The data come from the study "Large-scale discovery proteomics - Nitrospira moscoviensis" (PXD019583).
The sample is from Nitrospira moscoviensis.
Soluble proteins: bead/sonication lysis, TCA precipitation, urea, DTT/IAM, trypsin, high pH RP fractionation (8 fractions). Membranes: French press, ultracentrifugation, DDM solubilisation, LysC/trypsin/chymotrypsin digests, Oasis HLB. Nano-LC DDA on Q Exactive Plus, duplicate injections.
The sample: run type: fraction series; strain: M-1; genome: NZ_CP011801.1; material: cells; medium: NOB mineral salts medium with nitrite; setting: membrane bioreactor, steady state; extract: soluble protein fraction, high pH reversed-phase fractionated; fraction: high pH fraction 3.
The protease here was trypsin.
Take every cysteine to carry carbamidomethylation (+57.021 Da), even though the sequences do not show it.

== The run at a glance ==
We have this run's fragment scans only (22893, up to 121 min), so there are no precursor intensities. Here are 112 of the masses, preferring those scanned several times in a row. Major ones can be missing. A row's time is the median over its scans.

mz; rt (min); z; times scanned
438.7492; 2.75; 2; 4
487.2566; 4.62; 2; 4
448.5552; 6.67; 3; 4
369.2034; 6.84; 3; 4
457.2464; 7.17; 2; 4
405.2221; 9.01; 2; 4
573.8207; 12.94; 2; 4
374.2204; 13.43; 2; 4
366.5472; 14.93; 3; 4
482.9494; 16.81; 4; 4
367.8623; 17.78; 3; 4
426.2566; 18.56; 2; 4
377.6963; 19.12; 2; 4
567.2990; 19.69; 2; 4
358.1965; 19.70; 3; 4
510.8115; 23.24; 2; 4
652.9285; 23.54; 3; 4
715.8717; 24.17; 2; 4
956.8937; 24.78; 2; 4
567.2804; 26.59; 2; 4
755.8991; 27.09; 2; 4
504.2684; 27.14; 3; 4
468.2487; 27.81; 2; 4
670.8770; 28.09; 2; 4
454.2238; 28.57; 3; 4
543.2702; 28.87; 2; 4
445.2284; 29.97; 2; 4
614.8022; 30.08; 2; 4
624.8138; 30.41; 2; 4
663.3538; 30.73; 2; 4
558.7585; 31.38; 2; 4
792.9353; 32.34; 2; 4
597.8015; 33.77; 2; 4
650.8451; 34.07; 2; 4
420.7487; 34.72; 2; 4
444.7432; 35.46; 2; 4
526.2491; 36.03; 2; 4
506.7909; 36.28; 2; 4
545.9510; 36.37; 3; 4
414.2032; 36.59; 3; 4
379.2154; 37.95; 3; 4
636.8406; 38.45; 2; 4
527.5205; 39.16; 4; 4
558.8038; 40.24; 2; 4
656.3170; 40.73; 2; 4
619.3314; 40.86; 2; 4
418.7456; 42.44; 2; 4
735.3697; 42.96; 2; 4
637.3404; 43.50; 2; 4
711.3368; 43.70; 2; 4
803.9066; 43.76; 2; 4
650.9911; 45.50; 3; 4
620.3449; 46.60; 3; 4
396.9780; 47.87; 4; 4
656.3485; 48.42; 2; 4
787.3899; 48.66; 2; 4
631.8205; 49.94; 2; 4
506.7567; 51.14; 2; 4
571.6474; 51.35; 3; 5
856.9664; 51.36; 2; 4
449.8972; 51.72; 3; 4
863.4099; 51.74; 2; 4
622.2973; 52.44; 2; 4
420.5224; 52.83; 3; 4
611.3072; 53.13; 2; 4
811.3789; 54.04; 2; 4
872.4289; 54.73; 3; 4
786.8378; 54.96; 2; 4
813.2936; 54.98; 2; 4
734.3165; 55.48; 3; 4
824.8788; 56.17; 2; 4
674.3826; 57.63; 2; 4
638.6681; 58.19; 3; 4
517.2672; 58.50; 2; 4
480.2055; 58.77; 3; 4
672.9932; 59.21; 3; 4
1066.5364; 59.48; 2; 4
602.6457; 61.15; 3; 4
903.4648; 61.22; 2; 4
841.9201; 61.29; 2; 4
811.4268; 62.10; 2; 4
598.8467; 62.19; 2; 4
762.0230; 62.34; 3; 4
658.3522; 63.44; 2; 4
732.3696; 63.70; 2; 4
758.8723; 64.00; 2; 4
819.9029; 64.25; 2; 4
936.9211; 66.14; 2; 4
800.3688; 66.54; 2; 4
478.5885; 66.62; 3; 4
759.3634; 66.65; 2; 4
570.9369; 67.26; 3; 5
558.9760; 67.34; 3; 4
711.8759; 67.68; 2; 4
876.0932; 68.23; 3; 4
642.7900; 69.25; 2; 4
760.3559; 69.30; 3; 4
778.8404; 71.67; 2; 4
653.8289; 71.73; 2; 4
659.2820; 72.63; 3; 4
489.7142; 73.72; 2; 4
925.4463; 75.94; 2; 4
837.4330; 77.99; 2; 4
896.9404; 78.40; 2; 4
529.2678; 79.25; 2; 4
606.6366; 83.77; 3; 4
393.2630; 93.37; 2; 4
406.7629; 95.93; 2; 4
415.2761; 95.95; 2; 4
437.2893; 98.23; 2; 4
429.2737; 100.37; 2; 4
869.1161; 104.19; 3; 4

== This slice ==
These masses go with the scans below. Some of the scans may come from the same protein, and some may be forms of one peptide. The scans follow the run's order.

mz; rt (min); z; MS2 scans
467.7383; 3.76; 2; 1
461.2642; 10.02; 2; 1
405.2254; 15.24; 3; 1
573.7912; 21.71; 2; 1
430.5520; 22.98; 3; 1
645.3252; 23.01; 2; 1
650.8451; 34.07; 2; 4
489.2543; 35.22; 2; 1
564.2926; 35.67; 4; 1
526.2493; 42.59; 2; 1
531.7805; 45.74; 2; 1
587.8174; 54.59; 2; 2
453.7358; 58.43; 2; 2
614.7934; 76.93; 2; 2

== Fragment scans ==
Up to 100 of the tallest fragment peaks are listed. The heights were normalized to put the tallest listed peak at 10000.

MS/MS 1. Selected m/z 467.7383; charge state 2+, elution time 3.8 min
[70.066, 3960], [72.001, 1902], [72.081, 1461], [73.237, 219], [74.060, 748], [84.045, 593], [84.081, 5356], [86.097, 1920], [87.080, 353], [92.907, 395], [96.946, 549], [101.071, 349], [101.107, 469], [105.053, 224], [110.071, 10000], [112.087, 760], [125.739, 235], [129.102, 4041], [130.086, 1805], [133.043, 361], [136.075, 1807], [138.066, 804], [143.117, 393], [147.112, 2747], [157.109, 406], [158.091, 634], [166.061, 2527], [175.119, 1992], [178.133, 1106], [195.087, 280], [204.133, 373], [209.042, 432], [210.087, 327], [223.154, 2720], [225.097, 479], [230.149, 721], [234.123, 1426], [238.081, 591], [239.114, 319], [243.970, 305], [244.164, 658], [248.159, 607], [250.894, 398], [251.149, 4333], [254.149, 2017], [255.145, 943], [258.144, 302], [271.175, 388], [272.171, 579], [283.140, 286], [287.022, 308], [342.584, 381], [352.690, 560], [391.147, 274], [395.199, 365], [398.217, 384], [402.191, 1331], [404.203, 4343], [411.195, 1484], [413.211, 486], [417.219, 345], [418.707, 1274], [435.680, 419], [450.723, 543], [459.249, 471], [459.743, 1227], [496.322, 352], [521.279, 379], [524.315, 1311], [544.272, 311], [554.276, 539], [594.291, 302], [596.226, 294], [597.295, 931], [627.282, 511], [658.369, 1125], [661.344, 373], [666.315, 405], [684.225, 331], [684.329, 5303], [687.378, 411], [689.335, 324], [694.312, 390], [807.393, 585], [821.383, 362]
Assignments: imm T 74.060, imm L/I 86.097, imm H 110.071, imm R-NH3 112.087, imm Y 136.075, y1-H2O+ 157.109, y1-NH3+ 158.091, y1+ 175.119, a2+ 223.154, b2+ 251.149, y7-H2O++ 402.191, y7++ 411.195, b6+ 597.295, y6-H2O+ 666.315, y6+ 684.329, y7+ 821.383
Proposed peptides:
* LHSSTAYR | high, 95%

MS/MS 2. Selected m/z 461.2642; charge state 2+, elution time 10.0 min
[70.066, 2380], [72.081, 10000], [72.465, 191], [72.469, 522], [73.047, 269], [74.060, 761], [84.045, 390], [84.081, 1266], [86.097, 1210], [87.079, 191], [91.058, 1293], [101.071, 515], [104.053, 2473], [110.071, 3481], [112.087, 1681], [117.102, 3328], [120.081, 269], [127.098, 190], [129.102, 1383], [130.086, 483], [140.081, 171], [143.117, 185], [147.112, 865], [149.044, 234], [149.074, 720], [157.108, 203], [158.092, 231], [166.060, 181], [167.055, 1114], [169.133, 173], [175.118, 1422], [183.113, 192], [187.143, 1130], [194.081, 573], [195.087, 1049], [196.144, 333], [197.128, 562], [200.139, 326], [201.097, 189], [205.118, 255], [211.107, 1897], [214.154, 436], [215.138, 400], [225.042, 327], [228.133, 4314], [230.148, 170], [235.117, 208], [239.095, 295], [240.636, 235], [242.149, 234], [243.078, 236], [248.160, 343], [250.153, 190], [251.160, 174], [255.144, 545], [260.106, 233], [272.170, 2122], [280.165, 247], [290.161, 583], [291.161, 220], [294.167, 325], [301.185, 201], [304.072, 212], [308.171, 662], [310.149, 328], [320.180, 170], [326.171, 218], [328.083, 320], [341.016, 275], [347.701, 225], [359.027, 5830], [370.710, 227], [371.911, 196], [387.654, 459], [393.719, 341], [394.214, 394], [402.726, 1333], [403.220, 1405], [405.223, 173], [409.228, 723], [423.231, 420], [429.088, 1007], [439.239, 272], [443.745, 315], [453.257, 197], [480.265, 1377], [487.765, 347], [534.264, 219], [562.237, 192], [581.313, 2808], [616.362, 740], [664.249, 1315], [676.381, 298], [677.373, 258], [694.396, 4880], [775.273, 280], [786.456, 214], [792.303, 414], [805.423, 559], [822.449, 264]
Assignments: imm P 70.066, imm V 72.081, imm T 74.060, imm Q-NH3 84.045, imm L/I 86.097, imm Q 101.071, imm H 110.071, imm R-NH3 112.087, y1-H2O+ 157.108, y1-NH3+ 158.092, y1+ 175.118, int(LT-CO) 187.143, int(LT-H2O) 197.128, a2+ 200.139, b2-NH3+ 211.107, int(QL-CO) 214.154, int(LT) 215.138, b2+ 228.133, int(HP) 235.117, y4++ 240.636, int(QL) 242.149, y2-NH3+ 255.144, y2+ 272.170, y5++ 291.161, int(TAH) 310.149, y6++ 347.701, y7-H2O++ 402.726, y7-NH3++ 403.220, y3+ 409.228, int(LTAH) 423.231, y4+ 480.265, y5+ 581.313, y6-H2O+ 676.381, y6-NH3+ 677.373, y6+ 694.396, y7-NH3+ 805.423, y7+ 822.449
Proposed peptides:
* VQLTAHPR | very high, 99%

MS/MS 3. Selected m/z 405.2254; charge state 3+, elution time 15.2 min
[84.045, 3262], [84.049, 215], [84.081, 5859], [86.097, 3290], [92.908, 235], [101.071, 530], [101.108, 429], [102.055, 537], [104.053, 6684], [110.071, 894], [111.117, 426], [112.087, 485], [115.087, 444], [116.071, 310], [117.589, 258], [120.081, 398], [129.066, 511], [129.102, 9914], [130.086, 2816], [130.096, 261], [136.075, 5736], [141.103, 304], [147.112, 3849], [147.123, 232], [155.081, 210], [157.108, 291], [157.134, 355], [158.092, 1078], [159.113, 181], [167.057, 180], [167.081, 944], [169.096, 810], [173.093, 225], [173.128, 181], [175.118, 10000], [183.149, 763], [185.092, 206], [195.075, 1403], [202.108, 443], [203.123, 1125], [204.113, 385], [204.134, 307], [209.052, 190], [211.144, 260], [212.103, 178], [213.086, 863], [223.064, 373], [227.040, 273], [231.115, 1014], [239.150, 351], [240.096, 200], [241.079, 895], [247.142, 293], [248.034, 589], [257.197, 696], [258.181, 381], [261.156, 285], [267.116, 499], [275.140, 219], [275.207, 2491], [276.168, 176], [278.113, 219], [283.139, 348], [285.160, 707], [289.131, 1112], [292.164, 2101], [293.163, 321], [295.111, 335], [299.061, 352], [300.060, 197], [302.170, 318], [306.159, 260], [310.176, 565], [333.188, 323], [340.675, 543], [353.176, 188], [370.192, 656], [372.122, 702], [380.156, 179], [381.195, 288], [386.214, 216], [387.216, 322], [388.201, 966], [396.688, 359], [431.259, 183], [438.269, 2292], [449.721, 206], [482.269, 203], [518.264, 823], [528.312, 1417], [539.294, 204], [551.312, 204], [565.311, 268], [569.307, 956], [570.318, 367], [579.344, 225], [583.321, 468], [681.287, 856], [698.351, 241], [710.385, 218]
Assignments: imm E-H2O 84.045, imm L/I 86.097, imm Q 101.071, imm E 102.055, imm R-NH3 112.087, b2-NH3++ 120.081, y1-H2O+ 157.108, y1-NH3+ 158.092, y1+ 175.118, b2-NH3+ 239.150, b5++ 292.164, y3+ 333.188, b4+ 482.269, y5+ 518.264, b5-H2O+ 565.311, b5+ 583.321
Proposed peptides:
* VRPETLGQASR | very low, 30%
* anything else | moderate, 70%

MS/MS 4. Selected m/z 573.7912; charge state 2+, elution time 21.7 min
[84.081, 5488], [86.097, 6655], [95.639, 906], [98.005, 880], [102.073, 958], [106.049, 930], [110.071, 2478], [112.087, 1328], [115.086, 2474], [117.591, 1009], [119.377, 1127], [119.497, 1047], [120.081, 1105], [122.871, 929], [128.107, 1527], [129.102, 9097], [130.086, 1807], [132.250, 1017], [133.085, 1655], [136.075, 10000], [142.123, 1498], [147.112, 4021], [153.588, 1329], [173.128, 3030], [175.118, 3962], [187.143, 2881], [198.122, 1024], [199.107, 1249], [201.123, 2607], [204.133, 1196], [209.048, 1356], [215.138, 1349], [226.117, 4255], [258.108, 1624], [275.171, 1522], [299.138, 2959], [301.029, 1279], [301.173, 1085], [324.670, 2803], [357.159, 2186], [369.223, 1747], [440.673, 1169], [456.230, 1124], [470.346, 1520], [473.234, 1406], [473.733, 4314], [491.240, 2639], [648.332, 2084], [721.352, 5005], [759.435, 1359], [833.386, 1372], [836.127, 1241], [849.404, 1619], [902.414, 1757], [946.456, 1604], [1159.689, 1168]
Assignments: imm K-NH3 84.081, y1-H2O+ 129.102, y1-NH3+ 130.086, y1+ 147.112, a2+ 173.128, b2+ 201.123, int(PQM) 357.159, y4-H2O+ 473.234, y8++ 473.733, y4+ 491.240, y6+ 721.352, y7+ 849.404, y8+ 946.456
Proposed peptides:
* VTPQMVDQTK | very high, 99%

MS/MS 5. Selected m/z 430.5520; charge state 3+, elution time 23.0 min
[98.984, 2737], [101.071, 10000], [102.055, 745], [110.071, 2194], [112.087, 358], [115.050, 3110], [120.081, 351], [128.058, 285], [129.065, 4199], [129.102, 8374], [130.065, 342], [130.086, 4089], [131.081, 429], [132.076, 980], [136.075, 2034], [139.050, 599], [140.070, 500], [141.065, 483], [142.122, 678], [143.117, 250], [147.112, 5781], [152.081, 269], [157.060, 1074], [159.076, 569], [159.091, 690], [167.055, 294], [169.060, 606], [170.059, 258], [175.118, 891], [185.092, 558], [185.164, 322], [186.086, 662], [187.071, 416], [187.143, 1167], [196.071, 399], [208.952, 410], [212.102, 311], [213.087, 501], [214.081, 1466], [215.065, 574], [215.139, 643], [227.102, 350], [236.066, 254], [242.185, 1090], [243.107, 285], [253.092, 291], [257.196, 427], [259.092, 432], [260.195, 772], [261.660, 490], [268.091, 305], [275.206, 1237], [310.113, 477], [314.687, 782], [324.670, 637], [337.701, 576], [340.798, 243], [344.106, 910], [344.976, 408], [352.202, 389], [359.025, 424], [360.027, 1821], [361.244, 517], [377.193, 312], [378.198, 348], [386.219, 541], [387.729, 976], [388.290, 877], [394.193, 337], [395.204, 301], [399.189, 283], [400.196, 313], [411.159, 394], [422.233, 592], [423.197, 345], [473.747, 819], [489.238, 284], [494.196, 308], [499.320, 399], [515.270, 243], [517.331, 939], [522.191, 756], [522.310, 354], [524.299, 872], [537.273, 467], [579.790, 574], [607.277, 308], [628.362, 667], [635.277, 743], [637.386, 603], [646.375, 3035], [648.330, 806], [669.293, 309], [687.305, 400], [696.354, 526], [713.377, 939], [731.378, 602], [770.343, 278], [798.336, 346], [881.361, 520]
Assignments: imm Q 101.071, imm H 110.071, b2+ 115.050, y1-H2O+ 129.102, y1-NH3+ 130.086, imm Y 136.075, y1+ 147.112, y2-H2O+ 242.185, b3+ 243.107, y2+ 260.195, int(GDH) 310.113, y3+ 361.244, int(LYT) 378.198, y6++ 387.729, int(TGDH) 411.159, int(GDHL) 423.197, y8++ 473.747, y9-H2O++ 515.270, y4+ 524.299, y10-NH3++ 579.790, y5+ 637.386
Proposed peptides:
* GGQTGDHLYTIK | very high, 99%

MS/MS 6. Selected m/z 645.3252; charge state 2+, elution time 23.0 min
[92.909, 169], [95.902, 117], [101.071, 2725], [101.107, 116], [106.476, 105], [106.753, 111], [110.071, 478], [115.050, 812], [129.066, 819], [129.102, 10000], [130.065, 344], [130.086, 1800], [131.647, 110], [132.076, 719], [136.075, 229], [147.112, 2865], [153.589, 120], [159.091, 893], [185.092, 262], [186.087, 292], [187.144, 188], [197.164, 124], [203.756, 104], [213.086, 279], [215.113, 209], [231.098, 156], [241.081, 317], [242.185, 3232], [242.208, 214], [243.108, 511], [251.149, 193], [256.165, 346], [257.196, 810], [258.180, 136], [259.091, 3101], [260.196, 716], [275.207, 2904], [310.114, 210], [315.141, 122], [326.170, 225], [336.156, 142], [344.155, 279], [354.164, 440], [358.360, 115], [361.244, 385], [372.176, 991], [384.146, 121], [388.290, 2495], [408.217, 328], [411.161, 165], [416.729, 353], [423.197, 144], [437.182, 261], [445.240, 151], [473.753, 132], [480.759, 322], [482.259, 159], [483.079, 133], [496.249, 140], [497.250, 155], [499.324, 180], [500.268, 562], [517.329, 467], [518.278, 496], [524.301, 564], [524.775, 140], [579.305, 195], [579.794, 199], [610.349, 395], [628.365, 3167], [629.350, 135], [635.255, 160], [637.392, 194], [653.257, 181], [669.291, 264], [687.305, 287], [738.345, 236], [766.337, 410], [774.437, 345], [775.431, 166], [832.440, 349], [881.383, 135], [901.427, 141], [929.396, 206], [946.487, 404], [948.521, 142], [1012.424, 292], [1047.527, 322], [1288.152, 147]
Same neutral mass as scan 5, in a different charge state and at about the same time. Shared peaks include that scan's b2+, b3+, y1+, y2+, y3+, y4+, y5+ and y8++.
Assignments: imm Q 101.071, imm K 101.107, imm H 110.071, b2+ 115.050, y1-H2O+ 129.102, y1-NH3+ 130.086, imm Y 136.075, y1+ 147.112, a3+ 215.113, y2-H2O+ 242.185, b3+ 243.108, y2+ 260.196, int(GDH) 310.114, b4+ 344.155, y3+ 361.244, b5-NH3+ 384.146, int(TGDH) 411.161, int(GDHL) 423.197, y7++ 445.240, y8++ 473.753, y4+ 524.301, y10-H2O++ 579.305, y10-NH3++ 579.794, b7-H2O+ 635.255, y5+ 637.392, b7+ 653.257, a8+ 738.345, b8+ 766.337, y6+ 774.437, b9+ 929.396, y8+ 946.487, y9+ 1047.527
Proposed peptides:
* GGQTGDHLYTIK | very high, 99%

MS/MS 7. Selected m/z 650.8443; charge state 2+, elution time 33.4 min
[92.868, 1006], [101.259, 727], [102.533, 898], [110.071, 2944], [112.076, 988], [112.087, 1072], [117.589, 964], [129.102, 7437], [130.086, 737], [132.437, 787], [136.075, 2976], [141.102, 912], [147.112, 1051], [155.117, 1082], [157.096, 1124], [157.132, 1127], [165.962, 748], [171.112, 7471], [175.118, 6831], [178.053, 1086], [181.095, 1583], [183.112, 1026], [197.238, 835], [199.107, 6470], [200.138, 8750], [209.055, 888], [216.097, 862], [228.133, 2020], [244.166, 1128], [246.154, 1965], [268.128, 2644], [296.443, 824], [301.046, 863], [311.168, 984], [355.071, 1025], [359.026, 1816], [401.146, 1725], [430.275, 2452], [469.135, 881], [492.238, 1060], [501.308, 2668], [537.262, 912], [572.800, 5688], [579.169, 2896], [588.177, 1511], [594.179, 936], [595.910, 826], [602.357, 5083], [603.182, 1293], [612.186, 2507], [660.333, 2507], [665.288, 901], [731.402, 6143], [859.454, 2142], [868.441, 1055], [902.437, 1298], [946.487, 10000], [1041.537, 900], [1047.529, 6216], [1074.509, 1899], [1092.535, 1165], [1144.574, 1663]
Assignments: imm R-NH3 112.087, a2+ 129.102, b2+ 157.096, int(PT-CO) 171.112, y1+ 175.118, int(PT-H2O) 181.095, int(PT) 199.107, int(SQ) 216.097, y2+ 246.154, y4+ 430.275, y5+ 501.308, y11++ 572.800, y6+ 602.357, y7+ 731.402, y8+ 859.454, y9+ 946.487, y10+ 1047.529, y11+ 1144.574
Proposed peptides:
* GVPTSQETAALAR | very high, 99%

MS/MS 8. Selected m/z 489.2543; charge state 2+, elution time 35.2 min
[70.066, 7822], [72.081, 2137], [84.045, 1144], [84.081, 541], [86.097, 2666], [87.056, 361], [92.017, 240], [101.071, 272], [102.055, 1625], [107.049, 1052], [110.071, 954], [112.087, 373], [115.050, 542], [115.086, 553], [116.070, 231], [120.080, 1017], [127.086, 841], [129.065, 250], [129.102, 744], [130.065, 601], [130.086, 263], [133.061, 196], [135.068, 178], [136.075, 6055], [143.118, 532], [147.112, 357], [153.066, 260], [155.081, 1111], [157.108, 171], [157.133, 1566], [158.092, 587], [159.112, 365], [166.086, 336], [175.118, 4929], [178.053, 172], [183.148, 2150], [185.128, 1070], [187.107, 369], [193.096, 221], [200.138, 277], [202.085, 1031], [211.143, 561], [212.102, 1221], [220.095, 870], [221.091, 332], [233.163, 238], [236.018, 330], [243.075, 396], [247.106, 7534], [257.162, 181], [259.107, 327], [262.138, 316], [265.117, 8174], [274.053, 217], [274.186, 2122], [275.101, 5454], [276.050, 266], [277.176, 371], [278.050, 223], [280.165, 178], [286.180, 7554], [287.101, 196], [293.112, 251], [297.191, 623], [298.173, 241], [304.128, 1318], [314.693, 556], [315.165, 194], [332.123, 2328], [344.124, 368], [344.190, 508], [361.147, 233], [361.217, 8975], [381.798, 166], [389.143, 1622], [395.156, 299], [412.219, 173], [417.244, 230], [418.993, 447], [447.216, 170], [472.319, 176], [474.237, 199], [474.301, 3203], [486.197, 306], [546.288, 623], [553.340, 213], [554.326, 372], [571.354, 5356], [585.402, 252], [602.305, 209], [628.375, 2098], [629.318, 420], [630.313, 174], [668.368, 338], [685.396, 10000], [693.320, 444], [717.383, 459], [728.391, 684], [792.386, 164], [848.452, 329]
Assignments: imm P 70.066, imm V 72.081, imm E-H2O 84.045, imm L/I 86.097, int(GG-CO) 87.056, a1+ 102.055, imm R-NH3 112.087, int(GG) 115.050, int(GP-CO) 127.086, imm Y 136.075, int(GP) 155.081, y1-H2O+ 157.108, y1-NH3+ 158.092, int(SV-CO) 159.112, y1+ 175.118, int(PL-CO) 183.148, int(SV) 187.107, int(YG-CO) 193.096, int(PL) 211.143, int(GGP) 212.102, int(YG) 221.091, y2-NH3+ 257.162, a2+ 265.117, y2+ 274.186, b2-H2O+ 275.101, y5-H2O++ 277.176, int(PLS-H2O) 280.165, y5++ 286.180, b2+ 293.112, int(PLS) 298.173, y6++ 314.693, b3-H2O+ 332.123, y3-NH3+ 344.190, y3+ 361.217, b4-H2O+ 389.143, y4+ 474.301, b5-H2O+ 486.197, y5-H2O+ 553.340, y5-NH3+ 554.326, y5+ 571.354, y6+ 628.375, y7-NH3+ 668.368, y7+ 685.396, y8+ 848.452
Proposed peptides:
* EYGGPLSVR | very high, 99%

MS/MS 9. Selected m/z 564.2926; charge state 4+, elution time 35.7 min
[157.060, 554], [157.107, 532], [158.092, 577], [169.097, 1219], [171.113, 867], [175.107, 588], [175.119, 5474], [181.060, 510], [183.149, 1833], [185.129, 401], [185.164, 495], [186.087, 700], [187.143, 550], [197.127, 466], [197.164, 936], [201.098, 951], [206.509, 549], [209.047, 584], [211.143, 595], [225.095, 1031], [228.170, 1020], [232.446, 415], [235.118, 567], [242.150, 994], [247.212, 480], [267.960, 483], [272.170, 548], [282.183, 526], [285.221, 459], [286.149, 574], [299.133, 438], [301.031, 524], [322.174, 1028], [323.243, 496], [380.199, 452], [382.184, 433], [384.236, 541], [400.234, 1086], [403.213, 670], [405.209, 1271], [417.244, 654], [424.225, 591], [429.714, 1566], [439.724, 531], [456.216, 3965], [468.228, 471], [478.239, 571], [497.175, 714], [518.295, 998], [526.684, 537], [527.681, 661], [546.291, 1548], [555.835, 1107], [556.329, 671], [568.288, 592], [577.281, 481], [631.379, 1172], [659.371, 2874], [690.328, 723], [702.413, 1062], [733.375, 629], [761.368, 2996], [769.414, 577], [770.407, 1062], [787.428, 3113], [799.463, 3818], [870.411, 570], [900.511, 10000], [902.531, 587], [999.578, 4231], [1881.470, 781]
Assignments: y1-H2O+ 157.107, y1-NH3+ 158.092, y1+ 175.119, int(PAL) 282.183, y2-H2O+ 286.149, y7++ 400.234, y3+ 405.209, b8++ 429.714, b4+ 456.216, b9++ 478.239, y4+ 518.295, b11-H2O++ 568.288, b11++ 577.281, y5+ 631.379, b6+ 690.328, y6+ 702.413, a7+ 733.375, b7+ 761.368, y7+ 799.463
Proposed peptides:
* SPRDPHAPPPTQSSPALLTER | very high, 99%
Probably co-isolated: KVLQLEIER (2+), giving b2+ 228.170, y3+ 417.244, y5+ 659.371, y6+ 787.428, y7+ 900.511, y8+ 999.578

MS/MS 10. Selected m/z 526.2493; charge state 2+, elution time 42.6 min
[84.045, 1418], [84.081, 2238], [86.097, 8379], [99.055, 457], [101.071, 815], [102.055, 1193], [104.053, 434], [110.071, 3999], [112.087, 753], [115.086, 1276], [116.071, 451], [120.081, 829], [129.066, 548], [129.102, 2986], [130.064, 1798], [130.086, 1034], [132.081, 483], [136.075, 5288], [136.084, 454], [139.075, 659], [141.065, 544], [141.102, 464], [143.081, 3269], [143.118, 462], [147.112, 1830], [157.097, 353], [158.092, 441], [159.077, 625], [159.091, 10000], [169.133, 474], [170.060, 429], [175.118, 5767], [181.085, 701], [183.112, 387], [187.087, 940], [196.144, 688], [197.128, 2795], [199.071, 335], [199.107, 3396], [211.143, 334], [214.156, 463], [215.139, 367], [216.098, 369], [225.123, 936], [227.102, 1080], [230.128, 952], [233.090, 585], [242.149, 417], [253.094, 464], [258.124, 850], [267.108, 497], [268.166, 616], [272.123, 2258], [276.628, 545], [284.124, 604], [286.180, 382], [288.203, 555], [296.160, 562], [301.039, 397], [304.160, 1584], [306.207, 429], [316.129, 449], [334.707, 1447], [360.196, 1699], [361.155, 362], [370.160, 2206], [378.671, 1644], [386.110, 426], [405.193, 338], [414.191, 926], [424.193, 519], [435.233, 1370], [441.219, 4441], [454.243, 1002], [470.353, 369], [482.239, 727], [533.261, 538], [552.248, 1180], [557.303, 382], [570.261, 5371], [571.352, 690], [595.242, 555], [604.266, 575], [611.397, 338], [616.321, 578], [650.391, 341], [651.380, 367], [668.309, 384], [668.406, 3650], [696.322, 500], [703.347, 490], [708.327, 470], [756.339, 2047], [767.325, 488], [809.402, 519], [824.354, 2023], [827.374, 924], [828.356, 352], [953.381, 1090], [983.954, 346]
Assignments: a1+ 84.045, imm L/I 86.097, imm Q 101.071, imm E 102.055, imm H 110.071, imm R-NH3 112.087, y1-NH3+ 158.092, imm W 159.091, y1+ 175.118, a2+ 197.128, b2+ 225.123, int(AW-CO) 230.128, int(AW) 258.124, int(EH) 267.108, a3+ 268.166, y4-H2O++ 276.628, b3+ 296.160, y2+ 304.160, int(WE) 316.129, y5-NH3++ 370.160, y5++ 378.671, y6++ 414.191, y3-NH3+ 424.193, y3+ 441.219, a4+ 454.243, b4+ 482.239, y4-H2O+ 552.248, y4+ 570.261, y5+ 756.339, y6+ 827.374
Proposed peptides:
* (pyro)-QLAWEHER | very high, 99%

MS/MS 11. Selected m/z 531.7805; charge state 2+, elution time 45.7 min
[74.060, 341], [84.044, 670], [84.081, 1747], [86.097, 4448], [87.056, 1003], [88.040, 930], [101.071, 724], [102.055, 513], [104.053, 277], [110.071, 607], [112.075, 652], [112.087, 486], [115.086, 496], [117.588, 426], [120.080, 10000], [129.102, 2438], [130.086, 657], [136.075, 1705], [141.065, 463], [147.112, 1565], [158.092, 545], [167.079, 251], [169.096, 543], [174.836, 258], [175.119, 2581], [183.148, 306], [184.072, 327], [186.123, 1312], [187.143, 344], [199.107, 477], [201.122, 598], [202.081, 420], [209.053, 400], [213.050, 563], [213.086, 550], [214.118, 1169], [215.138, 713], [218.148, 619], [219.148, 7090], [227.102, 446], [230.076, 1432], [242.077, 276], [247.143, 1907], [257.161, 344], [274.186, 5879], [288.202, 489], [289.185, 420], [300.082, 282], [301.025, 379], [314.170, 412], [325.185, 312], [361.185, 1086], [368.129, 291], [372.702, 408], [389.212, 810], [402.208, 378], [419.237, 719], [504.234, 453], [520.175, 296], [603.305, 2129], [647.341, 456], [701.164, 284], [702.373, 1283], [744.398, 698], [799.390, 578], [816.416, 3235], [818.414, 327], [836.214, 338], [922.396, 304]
Assignments: imm N 87.056, imm D 88.040, imm R-NH3 112.087, imm F 120.080, y1-NH3+ 158.092, y1+ 175.119, int(VN-CO) 186.123, int(VN) 214.118, a2+ 219.148, b2+ 247.143, y2-NH3+ 257.161, y2+ 274.186, int(VVD) 314.170, b3+ 361.185, y3+ 389.212, y4+ 504.234, y5+ 603.305, y6+ 702.373, y7-NH3+ 799.390, y7+ 816.416
Proposed peptides:
* FVNVVDDVR | very high, 99%

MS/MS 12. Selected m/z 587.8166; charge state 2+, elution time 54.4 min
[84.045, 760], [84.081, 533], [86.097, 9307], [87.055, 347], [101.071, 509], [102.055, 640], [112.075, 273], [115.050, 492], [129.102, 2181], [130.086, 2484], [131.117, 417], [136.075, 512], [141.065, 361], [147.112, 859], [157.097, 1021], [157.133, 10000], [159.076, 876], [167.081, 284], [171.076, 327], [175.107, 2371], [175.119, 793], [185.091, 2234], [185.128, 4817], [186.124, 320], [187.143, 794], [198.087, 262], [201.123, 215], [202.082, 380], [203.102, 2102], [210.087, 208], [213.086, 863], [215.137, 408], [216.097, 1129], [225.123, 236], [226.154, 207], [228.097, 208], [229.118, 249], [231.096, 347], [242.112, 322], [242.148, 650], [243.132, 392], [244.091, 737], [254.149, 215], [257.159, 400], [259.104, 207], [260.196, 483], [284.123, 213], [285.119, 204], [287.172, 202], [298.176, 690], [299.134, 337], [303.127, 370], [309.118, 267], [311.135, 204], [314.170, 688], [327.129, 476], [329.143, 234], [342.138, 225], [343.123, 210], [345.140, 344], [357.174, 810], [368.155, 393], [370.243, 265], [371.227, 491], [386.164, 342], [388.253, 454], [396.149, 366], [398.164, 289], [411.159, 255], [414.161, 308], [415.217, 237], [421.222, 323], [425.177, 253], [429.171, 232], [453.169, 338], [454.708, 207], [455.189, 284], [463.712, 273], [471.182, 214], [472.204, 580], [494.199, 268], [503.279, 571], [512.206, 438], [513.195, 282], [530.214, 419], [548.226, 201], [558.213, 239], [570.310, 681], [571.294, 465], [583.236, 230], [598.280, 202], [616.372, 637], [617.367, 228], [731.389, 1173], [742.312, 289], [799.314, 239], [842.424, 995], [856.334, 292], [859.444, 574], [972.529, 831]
Assignments: imm Q-NH3 84.045, imm K-NH3 84.081, imm L/I 86.097, imm Q 101.071, y1-H2O+ 129.102, y1-NH3+ 130.086, y1+ 147.112, a2+ 175.107, b2-H2O+ 185.091, b2+ 203.102, y2+ 260.196, b3-H2O+ 298.176, int(LQD) 357.174, y3-H2O+ 370.243, y3-NH3+ 371.227, y3+ 388.253, y7-H2O++ 421.222, int(QDLD) 472.204, y4+ 503.279, y6+ 731.389, y7-NH3+ 842.424, y7+ 859.444, y8+ 972.529
Proposed peptides:
* TTLQDLDQLK | very high, 99%

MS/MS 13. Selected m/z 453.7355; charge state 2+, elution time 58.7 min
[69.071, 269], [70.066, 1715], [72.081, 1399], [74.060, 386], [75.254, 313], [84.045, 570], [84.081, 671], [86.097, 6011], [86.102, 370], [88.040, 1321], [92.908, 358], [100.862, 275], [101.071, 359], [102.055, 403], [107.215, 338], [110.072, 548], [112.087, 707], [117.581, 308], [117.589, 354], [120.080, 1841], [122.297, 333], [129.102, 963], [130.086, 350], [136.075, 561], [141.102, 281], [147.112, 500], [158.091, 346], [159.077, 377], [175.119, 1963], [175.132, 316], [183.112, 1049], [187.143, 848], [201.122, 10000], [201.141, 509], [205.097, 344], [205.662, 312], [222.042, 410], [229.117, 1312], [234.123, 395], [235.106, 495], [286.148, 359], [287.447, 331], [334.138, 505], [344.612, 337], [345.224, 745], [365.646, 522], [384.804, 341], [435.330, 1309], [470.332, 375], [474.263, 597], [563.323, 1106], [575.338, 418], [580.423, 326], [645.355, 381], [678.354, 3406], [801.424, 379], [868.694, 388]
Assignments: imm E-H2O 84.045, imm L/I 86.097, a1+ 88.040, imm E 102.055, imm R-NH3 112.087, imm F 120.080, y1-NH3+ 158.091, y1+ 175.119, a2+ 201.122, int(GF) 205.097, b2+ 229.117, int(GFE) 334.138, y3+ 345.224, y4+ 474.263, y6+ 678.354
Proposed peptides:
* DLGFELGR | very low, 30%
* DLDFLQR | very low, 5%
* anything else | moderate, 65%
More than one peptide fits the precursor and some of the fragments.

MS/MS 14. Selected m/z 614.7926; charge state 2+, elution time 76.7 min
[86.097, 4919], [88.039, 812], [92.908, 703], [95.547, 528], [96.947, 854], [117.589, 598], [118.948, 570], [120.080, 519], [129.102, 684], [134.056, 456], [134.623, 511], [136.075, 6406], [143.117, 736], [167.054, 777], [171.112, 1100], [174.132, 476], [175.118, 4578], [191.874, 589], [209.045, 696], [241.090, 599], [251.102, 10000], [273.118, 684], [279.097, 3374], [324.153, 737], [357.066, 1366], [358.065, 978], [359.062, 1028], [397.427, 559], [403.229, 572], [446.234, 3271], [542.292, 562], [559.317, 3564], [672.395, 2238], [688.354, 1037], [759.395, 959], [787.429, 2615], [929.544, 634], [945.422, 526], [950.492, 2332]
Assignments: imm L/I 86.097, a1+ 88.039, imm Y 136.075, int(LG-CO) 143.117, int(LG) 171.112, y1+ 175.118, a2+ 251.102, y2-NH3+ 273.118, b2+ 279.097, y4+ 446.234, y5-NH3+ 542.292, y5+ 559.317, y7+ 787.429, y8+ 950.492
Proposed peptides:
* DYYDILGVDR | very high, 99%

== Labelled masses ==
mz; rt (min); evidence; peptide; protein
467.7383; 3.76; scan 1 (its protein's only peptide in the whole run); LHSSTAYR; ybgJ (rests on one peptide)
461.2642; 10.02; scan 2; VQLTAHPR; exbD
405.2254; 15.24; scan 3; VRPETLGQASR (only a guess); gidA, if the peptide is right
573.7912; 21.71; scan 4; VTPQMVDQTK; gidA
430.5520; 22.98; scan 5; GGQTGDHLYTIK; dnaJ
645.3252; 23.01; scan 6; GGQTGDHLYTIK; dnaJ
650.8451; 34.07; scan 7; GVPTSQETAALAR; rpiA
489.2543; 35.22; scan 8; EYGGPLSVR; DUF4261 domain-containing protein (A0A0K2GIA8)
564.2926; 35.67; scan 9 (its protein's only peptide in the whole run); SPRDPHAPPPTQSSPALLTER; Uncharacterized protein (A0A0K2G9F8) (rests on one peptide)
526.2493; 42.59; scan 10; (pyro)-QLAWEHER; DUF4261 domain-containing protein (A0A0K2GIA8)
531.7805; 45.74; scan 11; FVNVVDDVR; exbD
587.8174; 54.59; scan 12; TTLQDLDQLK; rpiA
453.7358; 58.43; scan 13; DLGFELGR (only a guess); gidA, if the peptide is right
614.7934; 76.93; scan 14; DYYDILGVDR; dnaJ

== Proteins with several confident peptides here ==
- Scans 2 and 11: 2 peptides of Biopolymer transport protein exbD (exbD, A0A0K2G8T1). These scans cover residues 78-85 and 102-110 of its 124 residues.
- Scans 5, 6 and 14: 2 peptides of Chaperone protein DnaJ (dnaJ, A0A0K2GD60). These scans cover residues 8-17 and 322-333 of its 375 residues.
- Scans 7 and 12: 2 peptides of Ribose-5-phosphate isomerase A (rpiA, A0A0K2G6W0). These scans cover residues 2-11 and 55-67 of its 233 residues.
- Scans 8 and 10: 2 peptides of DUF4261 domain-containing protein (NITMOv2_4327, A0A0K2GIA8). These scans cover residues 39-47 and 82-89 of its 249 residues.